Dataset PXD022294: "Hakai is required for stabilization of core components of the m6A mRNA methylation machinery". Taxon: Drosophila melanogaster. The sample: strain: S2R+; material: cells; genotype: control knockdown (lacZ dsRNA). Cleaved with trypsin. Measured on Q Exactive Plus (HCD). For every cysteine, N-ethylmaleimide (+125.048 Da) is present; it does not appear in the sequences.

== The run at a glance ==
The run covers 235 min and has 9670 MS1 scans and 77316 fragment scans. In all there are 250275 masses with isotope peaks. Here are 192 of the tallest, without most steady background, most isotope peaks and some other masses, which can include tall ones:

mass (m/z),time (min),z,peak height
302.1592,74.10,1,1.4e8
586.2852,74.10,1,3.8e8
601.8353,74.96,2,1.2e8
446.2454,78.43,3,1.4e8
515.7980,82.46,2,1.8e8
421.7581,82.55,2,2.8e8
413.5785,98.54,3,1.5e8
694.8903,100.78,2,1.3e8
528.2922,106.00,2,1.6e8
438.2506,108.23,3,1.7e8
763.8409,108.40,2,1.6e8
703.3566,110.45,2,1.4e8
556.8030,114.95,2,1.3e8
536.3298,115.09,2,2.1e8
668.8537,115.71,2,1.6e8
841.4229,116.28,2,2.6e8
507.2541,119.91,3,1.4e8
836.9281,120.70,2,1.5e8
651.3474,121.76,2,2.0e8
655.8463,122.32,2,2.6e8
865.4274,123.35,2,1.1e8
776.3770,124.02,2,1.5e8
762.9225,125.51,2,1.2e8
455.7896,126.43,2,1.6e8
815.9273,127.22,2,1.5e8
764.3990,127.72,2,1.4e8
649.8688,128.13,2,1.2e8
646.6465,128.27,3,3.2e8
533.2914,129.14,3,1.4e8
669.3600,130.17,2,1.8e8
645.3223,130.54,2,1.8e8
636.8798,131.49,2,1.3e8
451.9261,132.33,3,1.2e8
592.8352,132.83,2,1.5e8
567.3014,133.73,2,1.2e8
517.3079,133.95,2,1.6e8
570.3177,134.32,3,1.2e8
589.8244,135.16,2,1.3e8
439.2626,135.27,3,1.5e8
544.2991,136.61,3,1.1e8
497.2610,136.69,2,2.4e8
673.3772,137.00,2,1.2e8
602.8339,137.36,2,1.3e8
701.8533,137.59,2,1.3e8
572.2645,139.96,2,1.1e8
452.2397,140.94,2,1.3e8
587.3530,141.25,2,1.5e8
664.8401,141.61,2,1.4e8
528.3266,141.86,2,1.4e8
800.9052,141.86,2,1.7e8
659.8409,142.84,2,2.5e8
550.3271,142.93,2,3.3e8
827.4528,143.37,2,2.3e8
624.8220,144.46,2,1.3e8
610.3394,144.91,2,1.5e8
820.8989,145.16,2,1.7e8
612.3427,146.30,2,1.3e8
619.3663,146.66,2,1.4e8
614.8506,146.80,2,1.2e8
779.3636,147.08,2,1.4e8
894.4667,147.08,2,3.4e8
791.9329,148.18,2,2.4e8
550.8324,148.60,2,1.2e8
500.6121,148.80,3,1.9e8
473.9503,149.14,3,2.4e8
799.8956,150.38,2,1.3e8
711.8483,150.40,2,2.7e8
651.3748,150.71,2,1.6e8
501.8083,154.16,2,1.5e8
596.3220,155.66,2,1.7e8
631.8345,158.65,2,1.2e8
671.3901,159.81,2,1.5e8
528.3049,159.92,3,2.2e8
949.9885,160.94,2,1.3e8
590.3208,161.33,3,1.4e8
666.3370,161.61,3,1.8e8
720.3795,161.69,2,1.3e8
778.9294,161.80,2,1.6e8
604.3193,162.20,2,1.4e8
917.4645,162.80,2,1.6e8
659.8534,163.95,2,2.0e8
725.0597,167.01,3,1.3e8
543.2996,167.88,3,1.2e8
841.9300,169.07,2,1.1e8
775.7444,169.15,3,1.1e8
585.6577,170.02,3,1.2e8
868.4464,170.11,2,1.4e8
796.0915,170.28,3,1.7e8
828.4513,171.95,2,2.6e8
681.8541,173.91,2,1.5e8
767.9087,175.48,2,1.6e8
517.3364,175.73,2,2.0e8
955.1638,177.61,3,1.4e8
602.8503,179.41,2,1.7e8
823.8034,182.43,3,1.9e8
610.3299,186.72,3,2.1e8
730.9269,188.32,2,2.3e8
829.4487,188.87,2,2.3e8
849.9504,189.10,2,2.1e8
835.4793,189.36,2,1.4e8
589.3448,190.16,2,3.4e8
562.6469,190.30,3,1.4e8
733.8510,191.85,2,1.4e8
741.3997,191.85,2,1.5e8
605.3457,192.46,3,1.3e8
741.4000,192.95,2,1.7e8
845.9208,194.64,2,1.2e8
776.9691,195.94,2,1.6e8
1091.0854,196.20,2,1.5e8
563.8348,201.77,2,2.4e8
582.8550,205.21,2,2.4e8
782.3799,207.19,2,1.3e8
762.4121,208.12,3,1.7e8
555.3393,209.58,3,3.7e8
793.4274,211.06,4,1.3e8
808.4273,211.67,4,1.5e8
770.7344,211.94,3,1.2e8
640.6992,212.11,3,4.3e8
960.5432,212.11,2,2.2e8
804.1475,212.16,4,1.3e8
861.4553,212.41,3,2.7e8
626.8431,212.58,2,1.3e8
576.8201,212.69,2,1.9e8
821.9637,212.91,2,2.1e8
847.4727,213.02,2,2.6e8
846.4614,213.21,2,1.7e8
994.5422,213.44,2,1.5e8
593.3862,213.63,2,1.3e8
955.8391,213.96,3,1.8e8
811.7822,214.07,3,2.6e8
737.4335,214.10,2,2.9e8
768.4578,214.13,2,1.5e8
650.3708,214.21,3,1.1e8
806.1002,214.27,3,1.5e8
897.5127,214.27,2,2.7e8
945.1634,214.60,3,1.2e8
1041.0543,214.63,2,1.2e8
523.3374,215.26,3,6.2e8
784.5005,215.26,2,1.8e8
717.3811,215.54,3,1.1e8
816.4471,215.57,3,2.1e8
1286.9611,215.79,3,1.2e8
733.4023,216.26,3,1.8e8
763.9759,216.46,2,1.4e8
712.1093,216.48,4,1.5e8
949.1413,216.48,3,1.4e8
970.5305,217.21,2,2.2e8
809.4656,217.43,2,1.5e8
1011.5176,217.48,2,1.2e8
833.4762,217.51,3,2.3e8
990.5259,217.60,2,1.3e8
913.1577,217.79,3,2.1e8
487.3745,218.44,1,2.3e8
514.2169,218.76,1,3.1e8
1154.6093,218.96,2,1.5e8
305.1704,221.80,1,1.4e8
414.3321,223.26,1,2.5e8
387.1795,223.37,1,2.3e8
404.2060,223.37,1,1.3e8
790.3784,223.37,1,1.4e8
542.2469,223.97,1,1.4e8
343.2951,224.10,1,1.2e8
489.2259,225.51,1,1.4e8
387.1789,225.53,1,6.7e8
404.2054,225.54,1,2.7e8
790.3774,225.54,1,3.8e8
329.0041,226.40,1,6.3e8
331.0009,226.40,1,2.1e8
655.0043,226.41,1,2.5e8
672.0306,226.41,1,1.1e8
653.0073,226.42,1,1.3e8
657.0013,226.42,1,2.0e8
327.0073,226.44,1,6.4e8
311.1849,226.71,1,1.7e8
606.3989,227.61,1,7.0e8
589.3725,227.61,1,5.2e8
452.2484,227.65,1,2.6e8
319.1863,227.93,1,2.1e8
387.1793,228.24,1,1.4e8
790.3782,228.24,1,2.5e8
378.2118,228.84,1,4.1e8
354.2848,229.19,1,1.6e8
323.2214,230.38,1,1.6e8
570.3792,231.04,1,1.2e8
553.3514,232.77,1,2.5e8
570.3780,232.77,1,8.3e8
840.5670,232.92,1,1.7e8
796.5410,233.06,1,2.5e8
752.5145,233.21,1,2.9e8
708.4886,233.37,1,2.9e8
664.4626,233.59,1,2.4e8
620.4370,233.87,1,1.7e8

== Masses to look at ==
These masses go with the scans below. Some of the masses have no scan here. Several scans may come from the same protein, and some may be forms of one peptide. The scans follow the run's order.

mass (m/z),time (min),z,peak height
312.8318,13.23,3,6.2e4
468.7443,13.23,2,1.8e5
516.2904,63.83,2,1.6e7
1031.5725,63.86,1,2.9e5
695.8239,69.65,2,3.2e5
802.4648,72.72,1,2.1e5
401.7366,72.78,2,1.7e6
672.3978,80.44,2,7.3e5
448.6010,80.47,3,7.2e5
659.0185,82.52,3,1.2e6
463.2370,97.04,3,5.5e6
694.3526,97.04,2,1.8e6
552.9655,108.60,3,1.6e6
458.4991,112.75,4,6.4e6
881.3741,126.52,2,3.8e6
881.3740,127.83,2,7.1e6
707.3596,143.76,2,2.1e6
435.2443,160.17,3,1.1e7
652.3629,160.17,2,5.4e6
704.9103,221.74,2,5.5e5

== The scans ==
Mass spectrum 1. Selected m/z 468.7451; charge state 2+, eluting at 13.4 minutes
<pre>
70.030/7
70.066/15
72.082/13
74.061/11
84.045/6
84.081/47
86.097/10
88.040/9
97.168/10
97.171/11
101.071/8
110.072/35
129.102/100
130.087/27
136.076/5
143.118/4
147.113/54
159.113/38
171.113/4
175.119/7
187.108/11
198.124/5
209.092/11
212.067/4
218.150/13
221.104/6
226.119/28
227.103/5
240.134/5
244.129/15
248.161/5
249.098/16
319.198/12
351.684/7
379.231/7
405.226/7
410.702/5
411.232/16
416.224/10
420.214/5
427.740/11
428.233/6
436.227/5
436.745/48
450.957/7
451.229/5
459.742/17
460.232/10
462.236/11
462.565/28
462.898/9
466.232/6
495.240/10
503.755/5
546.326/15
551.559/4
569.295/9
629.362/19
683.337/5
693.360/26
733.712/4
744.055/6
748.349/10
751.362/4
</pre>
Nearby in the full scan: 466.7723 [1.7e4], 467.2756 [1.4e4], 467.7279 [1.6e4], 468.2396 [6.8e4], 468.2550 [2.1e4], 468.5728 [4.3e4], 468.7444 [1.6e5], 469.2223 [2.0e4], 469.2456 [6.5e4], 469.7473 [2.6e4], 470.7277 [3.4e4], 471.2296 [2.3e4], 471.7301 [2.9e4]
Interpretation: DKM[Oxidation]NLTAK [fairly high]
From: Probable ubiquitin carboxyl-terminal hydrolase FAF (faf, P55824)
Assignments:
imm T 74.061
imm K-NH3 84.081
imm L/I 86.097
a1 88.040
y1-H2O 129.102
y1-NH3 130.087
y1 147.113
y2 218.150
b2-H2O 226.119
b2-NH3 227.103
b2 244.129
y3 319.198
y7-CH4SO++ 379.231
y7++ 411.232
parent-CH4SO++ 436.745
parent-H2O++ 459.742
parent-NH3++ 460.232
y5 546.326
y6-CH4SO 629.362
y6 693.360

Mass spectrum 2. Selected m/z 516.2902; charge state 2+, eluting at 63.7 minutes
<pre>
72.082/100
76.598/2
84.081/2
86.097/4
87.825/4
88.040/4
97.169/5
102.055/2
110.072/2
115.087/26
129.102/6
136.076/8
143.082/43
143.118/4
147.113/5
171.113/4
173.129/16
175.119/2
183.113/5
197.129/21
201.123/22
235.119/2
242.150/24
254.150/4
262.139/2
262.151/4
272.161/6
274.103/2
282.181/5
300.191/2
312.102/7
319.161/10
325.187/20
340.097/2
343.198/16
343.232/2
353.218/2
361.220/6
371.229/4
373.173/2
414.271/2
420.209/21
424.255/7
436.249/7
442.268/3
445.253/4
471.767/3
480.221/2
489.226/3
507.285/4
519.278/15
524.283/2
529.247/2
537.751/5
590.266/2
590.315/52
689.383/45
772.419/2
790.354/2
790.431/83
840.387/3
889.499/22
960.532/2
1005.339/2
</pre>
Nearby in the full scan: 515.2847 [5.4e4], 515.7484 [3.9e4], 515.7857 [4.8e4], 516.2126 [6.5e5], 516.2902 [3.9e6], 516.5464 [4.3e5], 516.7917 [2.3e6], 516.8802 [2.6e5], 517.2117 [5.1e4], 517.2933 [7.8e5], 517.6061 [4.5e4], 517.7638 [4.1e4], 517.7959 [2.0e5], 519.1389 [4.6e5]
Interpretation: AAVTVAVTGDK [high]
From: Probable ubiquitin carboxyl-terminal hydrolase FAF (faf, P55824)
Assignments:
imm V 72.082
imm K-NH3 84.081
imm D 88.040
a2 115.087
y1-H2O 129.102
b2 143.082
internal AV-CO 143.118
y1 147.113
internal AV 171.113
internal VT-CO 173.129
internal VT-H2O 183.113
internal VT 201.123
b3 242.150
internal AVT-H2O 254.150
y2 262.139
internal AVT 272.161
internal TGD 274.103
internal VTV-H2O 282.181
internal VTV 300.191
y3 319.161
b4-H2O 325.187
b4 343.198
internal AVTV 371.229
internal VTGD 373.173
a5 414.271
y4 420.209
b5-H2O 424.255
y9-H2O++ 436.249
b5 442.268
y9++ 445.253
y10-H2O++ 471.767
parent-H2O++ 507.285
y5 519.278
y6 590.315
y7 689.383
y8-H2O 772.419
y8 790.431
y9 889.499
y10 960.532

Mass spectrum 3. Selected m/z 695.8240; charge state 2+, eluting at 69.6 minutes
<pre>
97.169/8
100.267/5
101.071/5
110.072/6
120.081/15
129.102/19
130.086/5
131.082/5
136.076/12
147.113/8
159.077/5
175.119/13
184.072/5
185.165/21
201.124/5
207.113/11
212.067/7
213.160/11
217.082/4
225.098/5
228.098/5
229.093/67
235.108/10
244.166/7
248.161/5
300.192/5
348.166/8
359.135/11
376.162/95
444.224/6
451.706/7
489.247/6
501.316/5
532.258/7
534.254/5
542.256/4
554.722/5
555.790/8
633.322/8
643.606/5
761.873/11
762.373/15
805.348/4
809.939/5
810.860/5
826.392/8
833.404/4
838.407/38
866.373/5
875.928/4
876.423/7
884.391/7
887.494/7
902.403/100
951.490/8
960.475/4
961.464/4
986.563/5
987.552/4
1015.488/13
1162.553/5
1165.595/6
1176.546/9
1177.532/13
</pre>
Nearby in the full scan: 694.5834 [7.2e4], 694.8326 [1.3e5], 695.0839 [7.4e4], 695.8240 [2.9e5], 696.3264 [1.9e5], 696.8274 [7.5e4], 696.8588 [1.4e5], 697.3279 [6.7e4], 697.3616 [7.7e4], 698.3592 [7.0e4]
Interpretation: NNFLPSADM[Oxidation]HTK [high]
From: Probable ubiquitin carboxyl-terminal hydrolase FAF (faf, P55824)
Assignments:
imm H 110.072
imm F 120.081
y1-H2O 129.102
y1-NH3 130.086
internal SA-CO 131.082
y1 147.113
internal SA 159.077
b2-NH3 212.067
b2 229.093
y2 248.161
a3 348.166
b3-NH3 359.135
b3 376.162
y8++ 451.706
b4 489.247
y4 532.258
y7 805.348
y8-CH4SO 838.407
y8-H2O 884.391
y8 902.403
y9-CH4SO 951.490
y9 1015.488
y10 1162.553

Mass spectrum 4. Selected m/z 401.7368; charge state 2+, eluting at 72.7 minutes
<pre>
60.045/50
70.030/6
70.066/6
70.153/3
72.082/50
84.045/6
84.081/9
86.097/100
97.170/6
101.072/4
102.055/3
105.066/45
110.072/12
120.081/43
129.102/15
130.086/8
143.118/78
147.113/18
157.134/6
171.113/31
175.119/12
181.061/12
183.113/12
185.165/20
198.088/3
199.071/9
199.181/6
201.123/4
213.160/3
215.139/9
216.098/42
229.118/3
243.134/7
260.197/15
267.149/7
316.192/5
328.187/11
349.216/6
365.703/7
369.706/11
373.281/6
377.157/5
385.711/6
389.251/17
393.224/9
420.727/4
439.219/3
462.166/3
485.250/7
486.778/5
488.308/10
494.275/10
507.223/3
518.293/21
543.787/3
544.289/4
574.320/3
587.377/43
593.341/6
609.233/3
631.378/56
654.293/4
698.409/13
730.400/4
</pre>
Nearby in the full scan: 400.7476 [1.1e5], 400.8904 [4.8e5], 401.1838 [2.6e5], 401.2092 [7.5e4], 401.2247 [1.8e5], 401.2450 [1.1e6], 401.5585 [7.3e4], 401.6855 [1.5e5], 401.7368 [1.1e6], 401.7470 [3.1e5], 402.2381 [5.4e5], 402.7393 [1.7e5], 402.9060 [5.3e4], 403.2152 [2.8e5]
Interpretation: SQVDILK [high]
From: Probable ubiquitin carboxyl-terminal hydrolase FAF (faf, P55824) (or a close relative)
Assignments:
a1 60.045
imm V 72.082
imm Q-NH3 84.045
imm K-NH3 84.081
imm L/I 86.097
imm Q 101.072
y1-H2O 129.102
y1-NH3 130.086
y1 147.113
b2-H2O 198.088
b2-NH3 199.071
internal DI-CO 201.123
b2 216.098
internal DI 229.118
y2 260.197
internal VDI 328.187
y6-H2O++ 349.216
y3 373.281
parent-NH3++ 393.224
y4 488.308
y5 587.377
y6-NH3 698.409

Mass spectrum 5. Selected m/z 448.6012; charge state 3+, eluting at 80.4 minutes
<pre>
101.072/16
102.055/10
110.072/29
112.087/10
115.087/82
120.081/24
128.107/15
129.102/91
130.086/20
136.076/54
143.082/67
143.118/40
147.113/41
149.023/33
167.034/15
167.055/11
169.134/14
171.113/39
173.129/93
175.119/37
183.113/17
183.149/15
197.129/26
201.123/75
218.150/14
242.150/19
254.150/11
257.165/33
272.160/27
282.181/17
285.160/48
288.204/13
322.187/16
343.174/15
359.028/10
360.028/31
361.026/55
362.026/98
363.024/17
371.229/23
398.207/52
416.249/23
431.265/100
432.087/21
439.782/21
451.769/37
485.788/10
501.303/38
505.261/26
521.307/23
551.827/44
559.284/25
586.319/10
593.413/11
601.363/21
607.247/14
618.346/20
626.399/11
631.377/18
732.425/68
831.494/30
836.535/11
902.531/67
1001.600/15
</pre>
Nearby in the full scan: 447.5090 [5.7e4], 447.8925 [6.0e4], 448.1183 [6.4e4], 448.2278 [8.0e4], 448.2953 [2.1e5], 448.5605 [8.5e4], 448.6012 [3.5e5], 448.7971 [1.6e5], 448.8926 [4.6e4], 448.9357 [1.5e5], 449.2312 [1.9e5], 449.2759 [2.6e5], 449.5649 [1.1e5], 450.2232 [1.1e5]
Relative to scan 2, this peptide measures about 312.22 Da heavier. Shared peaks include that scan's b2, b3 and y1. Shifted by that mass: scan 2's y3 to 631.377 (y6 here), y4 to 732.425 (y7 here), y5 to 831.494 (y8 here), y6 to 902.531 (y9 here), y7 to 1001.600 (y10 here).
Interpretation: AAVTVAVTGDKIAK [high]
From: Probable ubiquitin carboxyl-terminal hydrolase FAF (faf, P55824)
Assignments:
a2 115.087
y1-H2O 129.102
y1-NH3 130.086
b2 143.082
y1 147.113
y2-NH3 201.123
y2 218.150
b3 242.150
internal AVT-H2O 254.150
internal AVT 272.160
internal AVTV 371.229
y8++ 416.249
y9++ 451.769
y10++ 501.303
y11++ 551.827
y12++ 601.363
y6 631.377
y7 732.425
y8 831.494
y9 902.531
y10 1001.600

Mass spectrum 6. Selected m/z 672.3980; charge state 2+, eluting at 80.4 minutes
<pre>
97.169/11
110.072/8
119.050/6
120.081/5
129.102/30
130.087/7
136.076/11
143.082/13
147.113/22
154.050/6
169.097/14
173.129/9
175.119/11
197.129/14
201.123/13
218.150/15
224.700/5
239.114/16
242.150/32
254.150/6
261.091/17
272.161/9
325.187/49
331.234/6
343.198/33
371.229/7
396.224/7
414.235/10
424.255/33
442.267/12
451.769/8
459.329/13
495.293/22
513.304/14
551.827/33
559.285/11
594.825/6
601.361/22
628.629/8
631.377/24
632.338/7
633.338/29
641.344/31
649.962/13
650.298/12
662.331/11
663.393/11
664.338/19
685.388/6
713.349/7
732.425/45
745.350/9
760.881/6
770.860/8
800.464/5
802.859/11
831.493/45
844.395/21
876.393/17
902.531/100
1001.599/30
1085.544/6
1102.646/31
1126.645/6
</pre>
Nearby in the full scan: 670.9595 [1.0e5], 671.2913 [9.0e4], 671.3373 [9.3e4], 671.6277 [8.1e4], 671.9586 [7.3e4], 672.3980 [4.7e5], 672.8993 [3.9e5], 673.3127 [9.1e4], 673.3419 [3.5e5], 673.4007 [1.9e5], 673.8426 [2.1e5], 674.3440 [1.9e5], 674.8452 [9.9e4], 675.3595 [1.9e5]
The same neutral mass as scan 5, in a different charge state and at about the same time. Shared peaks include scan 5's y6, y7, y8, y9, y9++, y10, y11++ and y12++.
Interpretation: AAVTVAVTGDKIAK [high]
From: Probable ubiquitin carboxyl-terminal hydrolase FAF (faf, P55824)
Assignments:
y1-H2O 129.102
y1-NH3 130.087
b2 143.082
y1 147.113
y2-NH3 201.123
y2 218.150
b3 242.150
internal AVT-H2O 254.150
internal AVT 272.161
b4-H2O 325.187
y3 331.234
b4 343.198
internal AVTV 371.229
internal GDKI 414.235
b5-H2O 424.255
b5 442.267
y9++ 451.769
y4 459.329
b6-H2O 495.293
b6 513.304
y11++ 551.827
y12++ 601.361
y6 631.377
parent-H2O++ 663.393
y7 732.425
y8 831.493
y9 902.531
y10 1001.599
y11 1102.646
b12 1126.645

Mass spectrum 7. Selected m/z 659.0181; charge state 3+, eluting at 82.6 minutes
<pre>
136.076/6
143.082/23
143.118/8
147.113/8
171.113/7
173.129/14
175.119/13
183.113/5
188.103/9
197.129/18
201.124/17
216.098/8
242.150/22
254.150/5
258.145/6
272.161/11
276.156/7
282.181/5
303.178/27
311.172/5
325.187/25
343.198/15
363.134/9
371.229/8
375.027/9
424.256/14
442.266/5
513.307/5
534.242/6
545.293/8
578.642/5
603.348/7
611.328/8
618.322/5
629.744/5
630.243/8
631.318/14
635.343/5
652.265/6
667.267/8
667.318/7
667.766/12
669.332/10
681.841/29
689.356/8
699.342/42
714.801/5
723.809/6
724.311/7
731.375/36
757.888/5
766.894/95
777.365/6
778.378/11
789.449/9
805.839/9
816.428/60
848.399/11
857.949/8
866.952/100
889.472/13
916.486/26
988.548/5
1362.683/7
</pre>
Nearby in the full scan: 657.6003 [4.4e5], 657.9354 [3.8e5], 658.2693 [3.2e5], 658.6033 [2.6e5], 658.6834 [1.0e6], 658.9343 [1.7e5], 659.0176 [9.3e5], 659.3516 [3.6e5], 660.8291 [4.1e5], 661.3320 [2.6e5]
Interpretation: AAVTVAVTGDKIAKDEEEK as its M+1 isotope [high]
From: Probable ubiquitin carboxyl-terminal hydrolase FAF (faf, P55824)
Assignments:
b2 143.082
internal AV-CO 143.118
y1 147.113
internal AV 171.113
internal VT-CO 173.129
internal VT-H2O 183.113
internal VT 201.124
b3 242.150
internal AVT-H2O 254.150
y2-H2O 258.145
internal AVT 272.161
y2 276.156
b4-H2O 325.187
b4 343.198
internal AVTV 371.229
b5-H2O 424.256
b5 442.266
b6 513.307
y4 534.242
y9++ 545.293
y17+++ 611.328
y11++ 631.318
y12++ 681.841
y13++ 731.375
y14-H2O++ 757.888
y14++ 766.894
y6 777.365
y15++ 816.428
y7 848.399
y16-H2O++ 857.949
y16++ 866.952
y17++ 916.486
y12 1362.683

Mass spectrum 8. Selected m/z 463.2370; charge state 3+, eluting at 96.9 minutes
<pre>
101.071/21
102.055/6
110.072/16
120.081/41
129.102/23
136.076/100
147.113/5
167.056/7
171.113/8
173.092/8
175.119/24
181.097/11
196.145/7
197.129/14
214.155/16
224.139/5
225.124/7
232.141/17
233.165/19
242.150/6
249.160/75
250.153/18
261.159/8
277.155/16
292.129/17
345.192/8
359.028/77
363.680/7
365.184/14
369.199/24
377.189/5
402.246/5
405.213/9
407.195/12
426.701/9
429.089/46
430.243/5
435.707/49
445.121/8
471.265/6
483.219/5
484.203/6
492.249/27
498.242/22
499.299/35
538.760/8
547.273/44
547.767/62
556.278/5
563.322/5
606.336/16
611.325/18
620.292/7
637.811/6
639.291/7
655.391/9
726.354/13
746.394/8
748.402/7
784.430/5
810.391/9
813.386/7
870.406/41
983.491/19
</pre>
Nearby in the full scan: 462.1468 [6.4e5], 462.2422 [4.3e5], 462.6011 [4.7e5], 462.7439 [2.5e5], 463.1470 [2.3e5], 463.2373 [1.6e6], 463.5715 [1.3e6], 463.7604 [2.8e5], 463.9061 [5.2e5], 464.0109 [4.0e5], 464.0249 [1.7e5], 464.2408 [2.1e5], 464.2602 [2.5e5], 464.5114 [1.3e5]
Interpretation: LYQLGSDLEHGR [high]
From: Probable ubiquitin carboxyl-terminal hydrolase FAF (faf, P55824)
Assignments:
imm Q 101.071
imm E 102.055
imm H 110.072
imm Y 136.076
internal LG 171.113
y1 175.119
internal QL-CO 214.155
y2 232.141
internal QL 242.150
a2 249.160
b2 277.155
internal YQ 292.129
y6++ 363.680
y3 369.199
b3 405.213
y7++ 407.195
y8-H2O++ 426.701
y8++ 435.707
y9++ 492.249
y4 498.242
y10-H2O++ 547.273
y10-NH3++ 547.767
y10++ 556.278
y5 611.325
y11++ 637.811
y6 726.354
y7 813.386
y8 870.406
y9 983.491

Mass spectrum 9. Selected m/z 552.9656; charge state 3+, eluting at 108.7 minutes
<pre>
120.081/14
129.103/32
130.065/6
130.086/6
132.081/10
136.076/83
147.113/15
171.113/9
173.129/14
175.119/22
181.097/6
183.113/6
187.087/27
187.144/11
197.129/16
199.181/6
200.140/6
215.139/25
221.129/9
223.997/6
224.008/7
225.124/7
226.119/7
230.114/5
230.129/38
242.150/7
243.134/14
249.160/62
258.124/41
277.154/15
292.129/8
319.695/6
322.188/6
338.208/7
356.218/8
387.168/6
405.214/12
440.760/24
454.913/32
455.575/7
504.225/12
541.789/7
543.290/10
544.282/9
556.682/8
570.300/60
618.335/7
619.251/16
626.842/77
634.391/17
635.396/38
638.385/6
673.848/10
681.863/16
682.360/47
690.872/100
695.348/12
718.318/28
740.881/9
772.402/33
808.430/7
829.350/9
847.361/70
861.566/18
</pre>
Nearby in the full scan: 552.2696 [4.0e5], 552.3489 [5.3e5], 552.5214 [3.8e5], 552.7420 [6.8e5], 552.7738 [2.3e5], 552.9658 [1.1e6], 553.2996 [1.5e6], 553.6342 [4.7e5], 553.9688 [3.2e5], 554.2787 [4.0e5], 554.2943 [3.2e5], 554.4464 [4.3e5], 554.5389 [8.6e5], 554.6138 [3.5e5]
Relative to scan 8, this peptide measures about 269.19 Da heavier. Shared peaks include that scan's b2, b3 and y1. Moved by the same mass, divided by the ion's charge: scan 8's y3 to 638.385 (y5 here), y7++ to 541.789 (y9++ here), y8++ to 570.300 (y10++ here), y9++ to 626.842 (y11++ here), y10++ to 690.872 (y12++ here).
Interpretation: LYQLGSDLEHGRLR [high]
From: Probable ubiquitin carboxyl-terminal hydrolase FAF (faf, P55824)
Assignments:
imm Y 136.076
internal LG 171.113
y1 175.119
internal LE-CO 215.139
internal LE-H2O 225.124
internal QL 242.150
internal LE 243.134
a2 249.160
b2 277.154
internal YQ 292.129
y5++ 319.695
b3 405.214
y7++ 440.760
y9++ 541.789
y10++ 570.300
y11-NH3++ 618.335
y11++ 626.842
y5 638.385
y12-H2O++ 681.863
y12-NH3++ 682.360
y12++ 690.872
y13++ 772.402

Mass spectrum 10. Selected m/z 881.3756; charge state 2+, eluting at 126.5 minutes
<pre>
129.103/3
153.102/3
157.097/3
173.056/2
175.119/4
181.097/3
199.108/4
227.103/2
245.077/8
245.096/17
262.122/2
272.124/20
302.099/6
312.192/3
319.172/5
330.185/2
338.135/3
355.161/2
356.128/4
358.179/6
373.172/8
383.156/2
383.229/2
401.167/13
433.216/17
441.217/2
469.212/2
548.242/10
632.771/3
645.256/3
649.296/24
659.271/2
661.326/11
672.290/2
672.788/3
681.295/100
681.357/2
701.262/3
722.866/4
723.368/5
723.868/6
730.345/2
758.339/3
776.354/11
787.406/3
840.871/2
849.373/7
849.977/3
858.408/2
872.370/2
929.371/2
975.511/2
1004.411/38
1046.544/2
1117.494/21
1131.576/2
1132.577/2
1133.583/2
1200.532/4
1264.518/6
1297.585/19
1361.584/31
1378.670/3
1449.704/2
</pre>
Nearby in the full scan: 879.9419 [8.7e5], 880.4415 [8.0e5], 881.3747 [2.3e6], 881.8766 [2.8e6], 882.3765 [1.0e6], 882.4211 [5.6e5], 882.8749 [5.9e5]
Interpretation: VGDEPM[Oxidation]ICDLDNGSR [high]
From: Probable ubiquitin carboxyl-terminal hydrolase FAF (faf, P55824)
Assignments:
a2 129.103
b2 157.097
internal GD 173.056
y1 175.119
internal EP-CO 199.108
internal EP 227.103
internal DE 245.077
internal PM[Oxidation] 245.096
b3 272.124
internal GDE 302.099
y3 319.172
internal PM[Oxidation]I 358.179
a4 373.172
b4-H2O 383.156
b4 401.167
y4 433.216
y5 548.242
y10++ 632.771
b6 645.256
y11-CH4SO++ 649.296
y6 661.326
y11-H2O++ 672.290
y11-NH3++ 672.788
y11++ 681.295
internal PM[Oxidation]ICD 701.262
a7 730.345
b7 758.339
y7 776.354
parent-CH4SO++ 849.373
parent-H2O++ 872.370
y8 1004.411
y9 1117.494
y10-CH4SO 1200.532
y11-CH4SO 1297.585
y11 1361.584

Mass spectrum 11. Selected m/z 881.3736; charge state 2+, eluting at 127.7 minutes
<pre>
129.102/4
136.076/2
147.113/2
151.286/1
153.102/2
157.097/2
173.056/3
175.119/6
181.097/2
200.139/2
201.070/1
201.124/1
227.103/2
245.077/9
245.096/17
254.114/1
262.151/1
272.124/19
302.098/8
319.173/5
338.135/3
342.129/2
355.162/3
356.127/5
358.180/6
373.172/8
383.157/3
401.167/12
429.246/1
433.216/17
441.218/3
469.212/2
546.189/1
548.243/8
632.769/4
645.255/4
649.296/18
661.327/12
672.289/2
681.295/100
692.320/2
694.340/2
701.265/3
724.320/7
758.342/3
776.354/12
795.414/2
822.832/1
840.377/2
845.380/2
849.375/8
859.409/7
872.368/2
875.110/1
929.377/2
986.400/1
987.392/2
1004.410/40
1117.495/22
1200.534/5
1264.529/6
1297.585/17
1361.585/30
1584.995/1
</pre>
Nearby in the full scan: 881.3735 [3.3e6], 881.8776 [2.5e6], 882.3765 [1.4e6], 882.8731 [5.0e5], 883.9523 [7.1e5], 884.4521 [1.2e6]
The same precursor as scan 10. Shared peaks include scan 10's y5, y6, y7, y8, y9, y10++, y11 and y11++.
Interpretation: VGDEPM[Oxidation]ICDLDNGSR [high]
From: Probable ubiquitin carboxyl-terminal hydrolase FAF (faf, P55824)
Assignments:
a2 129.102
b2 157.097
internal GD 173.056
y1 175.119
internal EP 227.103
internal DE 245.077
internal PM[Oxidation] 245.096
b3-H2O 254.114
y2 262.151
b3 272.124
internal GDE 302.098
y3 319.173
internal DEP 342.129
internal PM[Oxidation]I 358.180
a4 373.172
b4-H2O 383.157
b4 401.167
y4 433.216
y5 548.243
y10++ 632.769
b6 645.255
y11-CH4SO++ 649.296
y6 661.327
y11-H2O++ 672.289
y11++ 681.295
b7-CH4SO 694.340
internal PM[Oxidation]ICD 701.265
b7 758.342
y7 776.354
y14-H2O++ 822.832
parent-CH4SO++ 849.375
parent-H2O++ 872.368
b8 986.400
y8-NH3 987.392
y8 1004.410
y9 1117.495
y10-CH4SO 1200.534
y10 1264.529
y11-CH4SO 1297.585
y11 1361.585

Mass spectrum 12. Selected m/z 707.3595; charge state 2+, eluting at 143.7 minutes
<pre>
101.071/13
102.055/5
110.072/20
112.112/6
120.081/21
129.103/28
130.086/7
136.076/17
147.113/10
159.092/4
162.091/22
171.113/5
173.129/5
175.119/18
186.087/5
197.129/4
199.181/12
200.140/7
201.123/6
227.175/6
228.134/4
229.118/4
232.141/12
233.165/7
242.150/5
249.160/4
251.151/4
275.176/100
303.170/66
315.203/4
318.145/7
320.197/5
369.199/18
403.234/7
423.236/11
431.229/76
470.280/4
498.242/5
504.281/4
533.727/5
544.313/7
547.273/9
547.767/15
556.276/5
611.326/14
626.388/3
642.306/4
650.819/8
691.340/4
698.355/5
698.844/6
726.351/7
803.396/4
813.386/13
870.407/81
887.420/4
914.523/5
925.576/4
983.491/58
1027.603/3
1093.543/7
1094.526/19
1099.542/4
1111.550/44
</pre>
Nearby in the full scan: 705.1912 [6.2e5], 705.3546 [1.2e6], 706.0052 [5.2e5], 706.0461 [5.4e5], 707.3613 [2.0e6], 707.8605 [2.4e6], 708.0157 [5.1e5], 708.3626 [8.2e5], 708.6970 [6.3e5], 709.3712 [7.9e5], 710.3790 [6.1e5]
Interpretation: [Delta:H(2)C(2)]-LYQLGSDLEHGR [very low]
From: Probable ubiquitin carboxyl-terminal hydrolase FAF (faf, P55824), if the peptide is right
Assignments:
imm Q 101.071
imm E 102.055
imm H 110.072
a1 112.112
imm Y 136.076
internal LG 171.113
y1 175.119
internal DL-CO 201.123
internal DL 229.118
y2 232.141
internal QL 242.150
a2 275.176
b2 303.170
y3 369.199
a3 403.234
b3 431.229
y4 498.242
b4 544.313
y10-H2O++ 547.273
y10-NH3++ 547.767
y10++ 556.276
y5 611.326
parent-H2O++ 698.355
parent-NH3++ 698.844
y6 726.351
b7 803.396
y7 813.386
y8 870.407
y9 983.491
y10-H2O 1093.543
y10-NH3 1094.526
y10 1111.550

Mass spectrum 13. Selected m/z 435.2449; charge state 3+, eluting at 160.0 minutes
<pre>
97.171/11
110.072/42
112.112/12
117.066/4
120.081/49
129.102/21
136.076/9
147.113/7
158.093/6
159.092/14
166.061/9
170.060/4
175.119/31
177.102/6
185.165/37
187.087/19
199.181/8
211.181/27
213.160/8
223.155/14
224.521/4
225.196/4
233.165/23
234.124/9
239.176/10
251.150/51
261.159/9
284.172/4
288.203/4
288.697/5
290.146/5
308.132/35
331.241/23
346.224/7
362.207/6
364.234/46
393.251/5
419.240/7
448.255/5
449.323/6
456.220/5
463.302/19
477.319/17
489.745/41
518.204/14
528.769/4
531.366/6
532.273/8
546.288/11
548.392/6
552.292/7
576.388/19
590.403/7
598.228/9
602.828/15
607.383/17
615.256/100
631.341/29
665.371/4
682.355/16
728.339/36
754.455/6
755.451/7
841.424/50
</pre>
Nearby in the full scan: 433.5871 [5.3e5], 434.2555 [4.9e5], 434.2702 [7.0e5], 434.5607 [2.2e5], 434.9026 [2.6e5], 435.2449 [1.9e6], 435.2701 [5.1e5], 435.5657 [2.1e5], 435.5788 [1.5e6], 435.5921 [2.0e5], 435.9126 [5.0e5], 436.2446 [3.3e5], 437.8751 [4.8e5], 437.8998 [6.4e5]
Interpretation: VLLHLLPCDR [high]
From: Probable ubiquitin carboxyl-terminal hydrolase FAF (faf, P55824)
Assignments:
imm H 110.072
y1-NH3 158.093
y1 175.119
a2 185.165
b2 213.160
internal LH-CO 223.155
internal LH 251.150
b5++ 288.697
y2 290.146
y4++ 308.132
internal LLH 364.234
b4 463.302
internal LLHL 477.319
y7++ 489.745
y3 518.204
y8++ 546.288
a5 548.392
b5 576.388
y4-NH3 598.228
y9++ 602.828
y4 615.256
y5 728.339
y6 841.424
Probable second peptide in the scan: LFTIFVK [z=2] - y1 147.113, b2 261.159, b3 362.207, y3 393.251, y5 607.383, y6 754.455

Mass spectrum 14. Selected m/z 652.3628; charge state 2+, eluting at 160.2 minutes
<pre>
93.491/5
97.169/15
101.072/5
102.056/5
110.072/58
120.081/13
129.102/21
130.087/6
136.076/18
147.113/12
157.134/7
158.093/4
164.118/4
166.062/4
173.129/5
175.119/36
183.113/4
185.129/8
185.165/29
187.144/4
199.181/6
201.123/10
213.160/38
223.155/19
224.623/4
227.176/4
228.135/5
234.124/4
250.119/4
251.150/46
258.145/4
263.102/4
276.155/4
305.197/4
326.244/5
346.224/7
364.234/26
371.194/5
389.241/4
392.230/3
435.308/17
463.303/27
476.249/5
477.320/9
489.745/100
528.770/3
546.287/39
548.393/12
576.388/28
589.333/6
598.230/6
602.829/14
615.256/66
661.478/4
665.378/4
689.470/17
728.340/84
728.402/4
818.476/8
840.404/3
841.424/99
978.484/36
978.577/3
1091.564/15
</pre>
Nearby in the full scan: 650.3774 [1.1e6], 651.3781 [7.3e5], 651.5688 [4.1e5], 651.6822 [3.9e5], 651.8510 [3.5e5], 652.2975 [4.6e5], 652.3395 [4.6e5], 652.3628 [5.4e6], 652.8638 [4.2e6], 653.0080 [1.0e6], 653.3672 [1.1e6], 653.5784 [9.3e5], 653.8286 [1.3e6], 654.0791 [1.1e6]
Same neutral mass as scan 13, in a different charge state and at about the same time. Recurring here: that scan's b5, y1, y4, y5, y6, y7++, y8++ and y9++.
Interpretation: VLLHLLPCDR [high]
From: Probable ubiquitin carboxyl-terminal hydrolase FAF (faf, P55824)
Assignments:
imm H 110.072
y1-NH3 158.093
y1 175.119
a2 185.165
internal LL-CO 199.181
b2 213.160
internal LH-CO 223.155
internal LL 227.176
internal LH 251.150
b3 326.244
internal LLH 364.234
a4 435.308
b4 463.303
internal LLHL 477.320
y7++ 489.745
y8++ 546.287
a5 548.393
b5 576.388
y4-NH3 598.230
y9++ 602.829
y4 615.256
a6 661.478
b6 689.470
y5 728.340
y6 841.424
y7 978.484
y8 1091.564

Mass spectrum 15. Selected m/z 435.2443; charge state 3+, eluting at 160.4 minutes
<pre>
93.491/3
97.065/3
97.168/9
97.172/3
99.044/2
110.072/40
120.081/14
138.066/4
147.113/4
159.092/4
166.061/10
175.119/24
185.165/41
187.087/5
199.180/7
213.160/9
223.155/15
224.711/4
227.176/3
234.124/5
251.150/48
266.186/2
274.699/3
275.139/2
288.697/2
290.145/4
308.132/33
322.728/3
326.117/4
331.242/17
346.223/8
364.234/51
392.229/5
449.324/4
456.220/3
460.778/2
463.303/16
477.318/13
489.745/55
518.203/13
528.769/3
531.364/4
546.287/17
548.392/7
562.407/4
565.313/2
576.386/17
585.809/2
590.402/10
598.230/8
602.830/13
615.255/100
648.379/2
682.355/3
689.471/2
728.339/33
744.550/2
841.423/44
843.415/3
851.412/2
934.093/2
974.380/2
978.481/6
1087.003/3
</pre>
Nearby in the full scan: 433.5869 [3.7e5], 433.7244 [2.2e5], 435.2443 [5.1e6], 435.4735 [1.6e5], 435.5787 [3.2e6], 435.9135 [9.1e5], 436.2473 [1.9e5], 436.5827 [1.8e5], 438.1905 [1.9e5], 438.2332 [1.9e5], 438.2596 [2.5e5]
Same neutral mass as scan 14, in a different charge state and at about the same time. Shared peaks include scan 14's y1, y4, y5, y6, y7, y7++, y8++ and y9++.
Interpretation: VLLHLLPCDR [high]
From: Probable ubiquitin carboxyl-terminal hydrolase FAF (faf, P55824)
Assignments:
imm H 110.072
y1 175.119
a2 185.165
internal LL-CO 199.180
b2 213.160
internal LH-CO 223.155
internal LL 227.176
internal LH 251.150
b5++ 288.697
y2 290.145
y4++ 308.132
internal PC 326.117
internal LLH 364.234
b4 463.303
internal LLHL 477.318
y7++ 489.745
y3 518.203
y8++ 546.287
a5 548.392
b9++ 565.313
b5 576.386
y4-NH3 598.230
y9++ 602.830
y4 615.255
b6 689.471
y5 728.339
y6 841.423
y7 978.481

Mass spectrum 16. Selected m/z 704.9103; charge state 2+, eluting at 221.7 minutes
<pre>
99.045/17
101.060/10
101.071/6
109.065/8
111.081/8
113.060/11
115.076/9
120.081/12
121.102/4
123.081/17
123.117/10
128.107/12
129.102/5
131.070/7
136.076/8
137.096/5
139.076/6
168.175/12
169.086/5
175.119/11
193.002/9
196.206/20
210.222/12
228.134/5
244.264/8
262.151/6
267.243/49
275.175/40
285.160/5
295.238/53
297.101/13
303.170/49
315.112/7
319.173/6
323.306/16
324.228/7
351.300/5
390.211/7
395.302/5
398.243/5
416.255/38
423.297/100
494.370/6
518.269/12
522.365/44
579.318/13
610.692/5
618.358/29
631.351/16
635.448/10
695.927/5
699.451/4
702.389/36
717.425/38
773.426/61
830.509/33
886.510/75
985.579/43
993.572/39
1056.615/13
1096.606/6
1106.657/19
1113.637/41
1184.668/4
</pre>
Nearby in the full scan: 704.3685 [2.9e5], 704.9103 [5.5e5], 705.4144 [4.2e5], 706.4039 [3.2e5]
Interpretation: [Acetyl]-LFLYIVGSVLSR [medium]
From: Probable ubiquitin carboxyl-terminal hydrolase FAF (faf, P55824), if the peptide is right
Assignments:
imm F 120.081
a1 128.107
imm Y 136.076
y1 175.119
y2 262.151
a2 275.175
b2-H2O 285.160
b2 303.170
b3-H2O 398.243
b3 416.255
b4 579.318
y6 618.358
y7 717.425
y8 830.509
y9 993.572
y10 1106.657

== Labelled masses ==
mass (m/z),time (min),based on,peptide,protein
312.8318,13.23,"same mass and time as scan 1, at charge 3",DKM[Oxidation]NLTAK,faf
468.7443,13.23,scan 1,DKM[Oxidation]NLTAK,faf
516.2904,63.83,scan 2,AAVTVAVTGDK,faf
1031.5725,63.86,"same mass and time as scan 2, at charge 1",AAVTVAVTGDK,faf
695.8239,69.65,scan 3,NNFLPSADM[Oxidation]HTK,faf
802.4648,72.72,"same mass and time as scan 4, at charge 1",SQVDILK,faf (or a close relative)
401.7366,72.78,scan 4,SQVDILK,faf (or a close relative)
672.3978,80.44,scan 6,AAVTVAVTGDKIAK,faf
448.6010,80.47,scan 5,AAVTVAVTGDKIAK,faf
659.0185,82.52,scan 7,AAVTVAVTGDKIAKDEEEK as its M+1 isotope,faf
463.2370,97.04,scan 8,LYQLGSDLEHGR,faf
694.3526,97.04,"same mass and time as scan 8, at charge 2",LYQLGSDLEHGR,faf
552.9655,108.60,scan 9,LYQLGSDLEHGRLR,faf
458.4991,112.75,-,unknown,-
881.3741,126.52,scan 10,VGDEPM[Oxidation]ICDLDNGSR,faf
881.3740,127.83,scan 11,VGDEPM[Oxidation]ICDLDNGSR,faf
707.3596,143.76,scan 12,[Delta:H(2)C(2)]-LYQLGSDLEHGR (only a guess),"faf, if the peptide is right"
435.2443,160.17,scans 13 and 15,VLLHLLPCDR,faf
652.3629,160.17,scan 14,VLLHLLPCDR,faf
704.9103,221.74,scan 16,[Acetyl]-LFLYIVGSVLSR (uncertain),"faf, if the peptide is right"

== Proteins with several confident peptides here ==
- Scans 1, 2, 3, 4, 5, 6, 7, 8, 9, 10, 11, 13, 14 and 15: 10 peptides of Probable ubiquitin carboxyl-terminal hydrolase FAF (faf, P55824). These scans cover residues 1053-1060, 1117-1130, 1135-1144, 1159-1177, 1252-1263 and 1288-1309 of its 2778 residues. 1 of the peptides could also come from a close relative. Scans 12 and 16 may belong here too.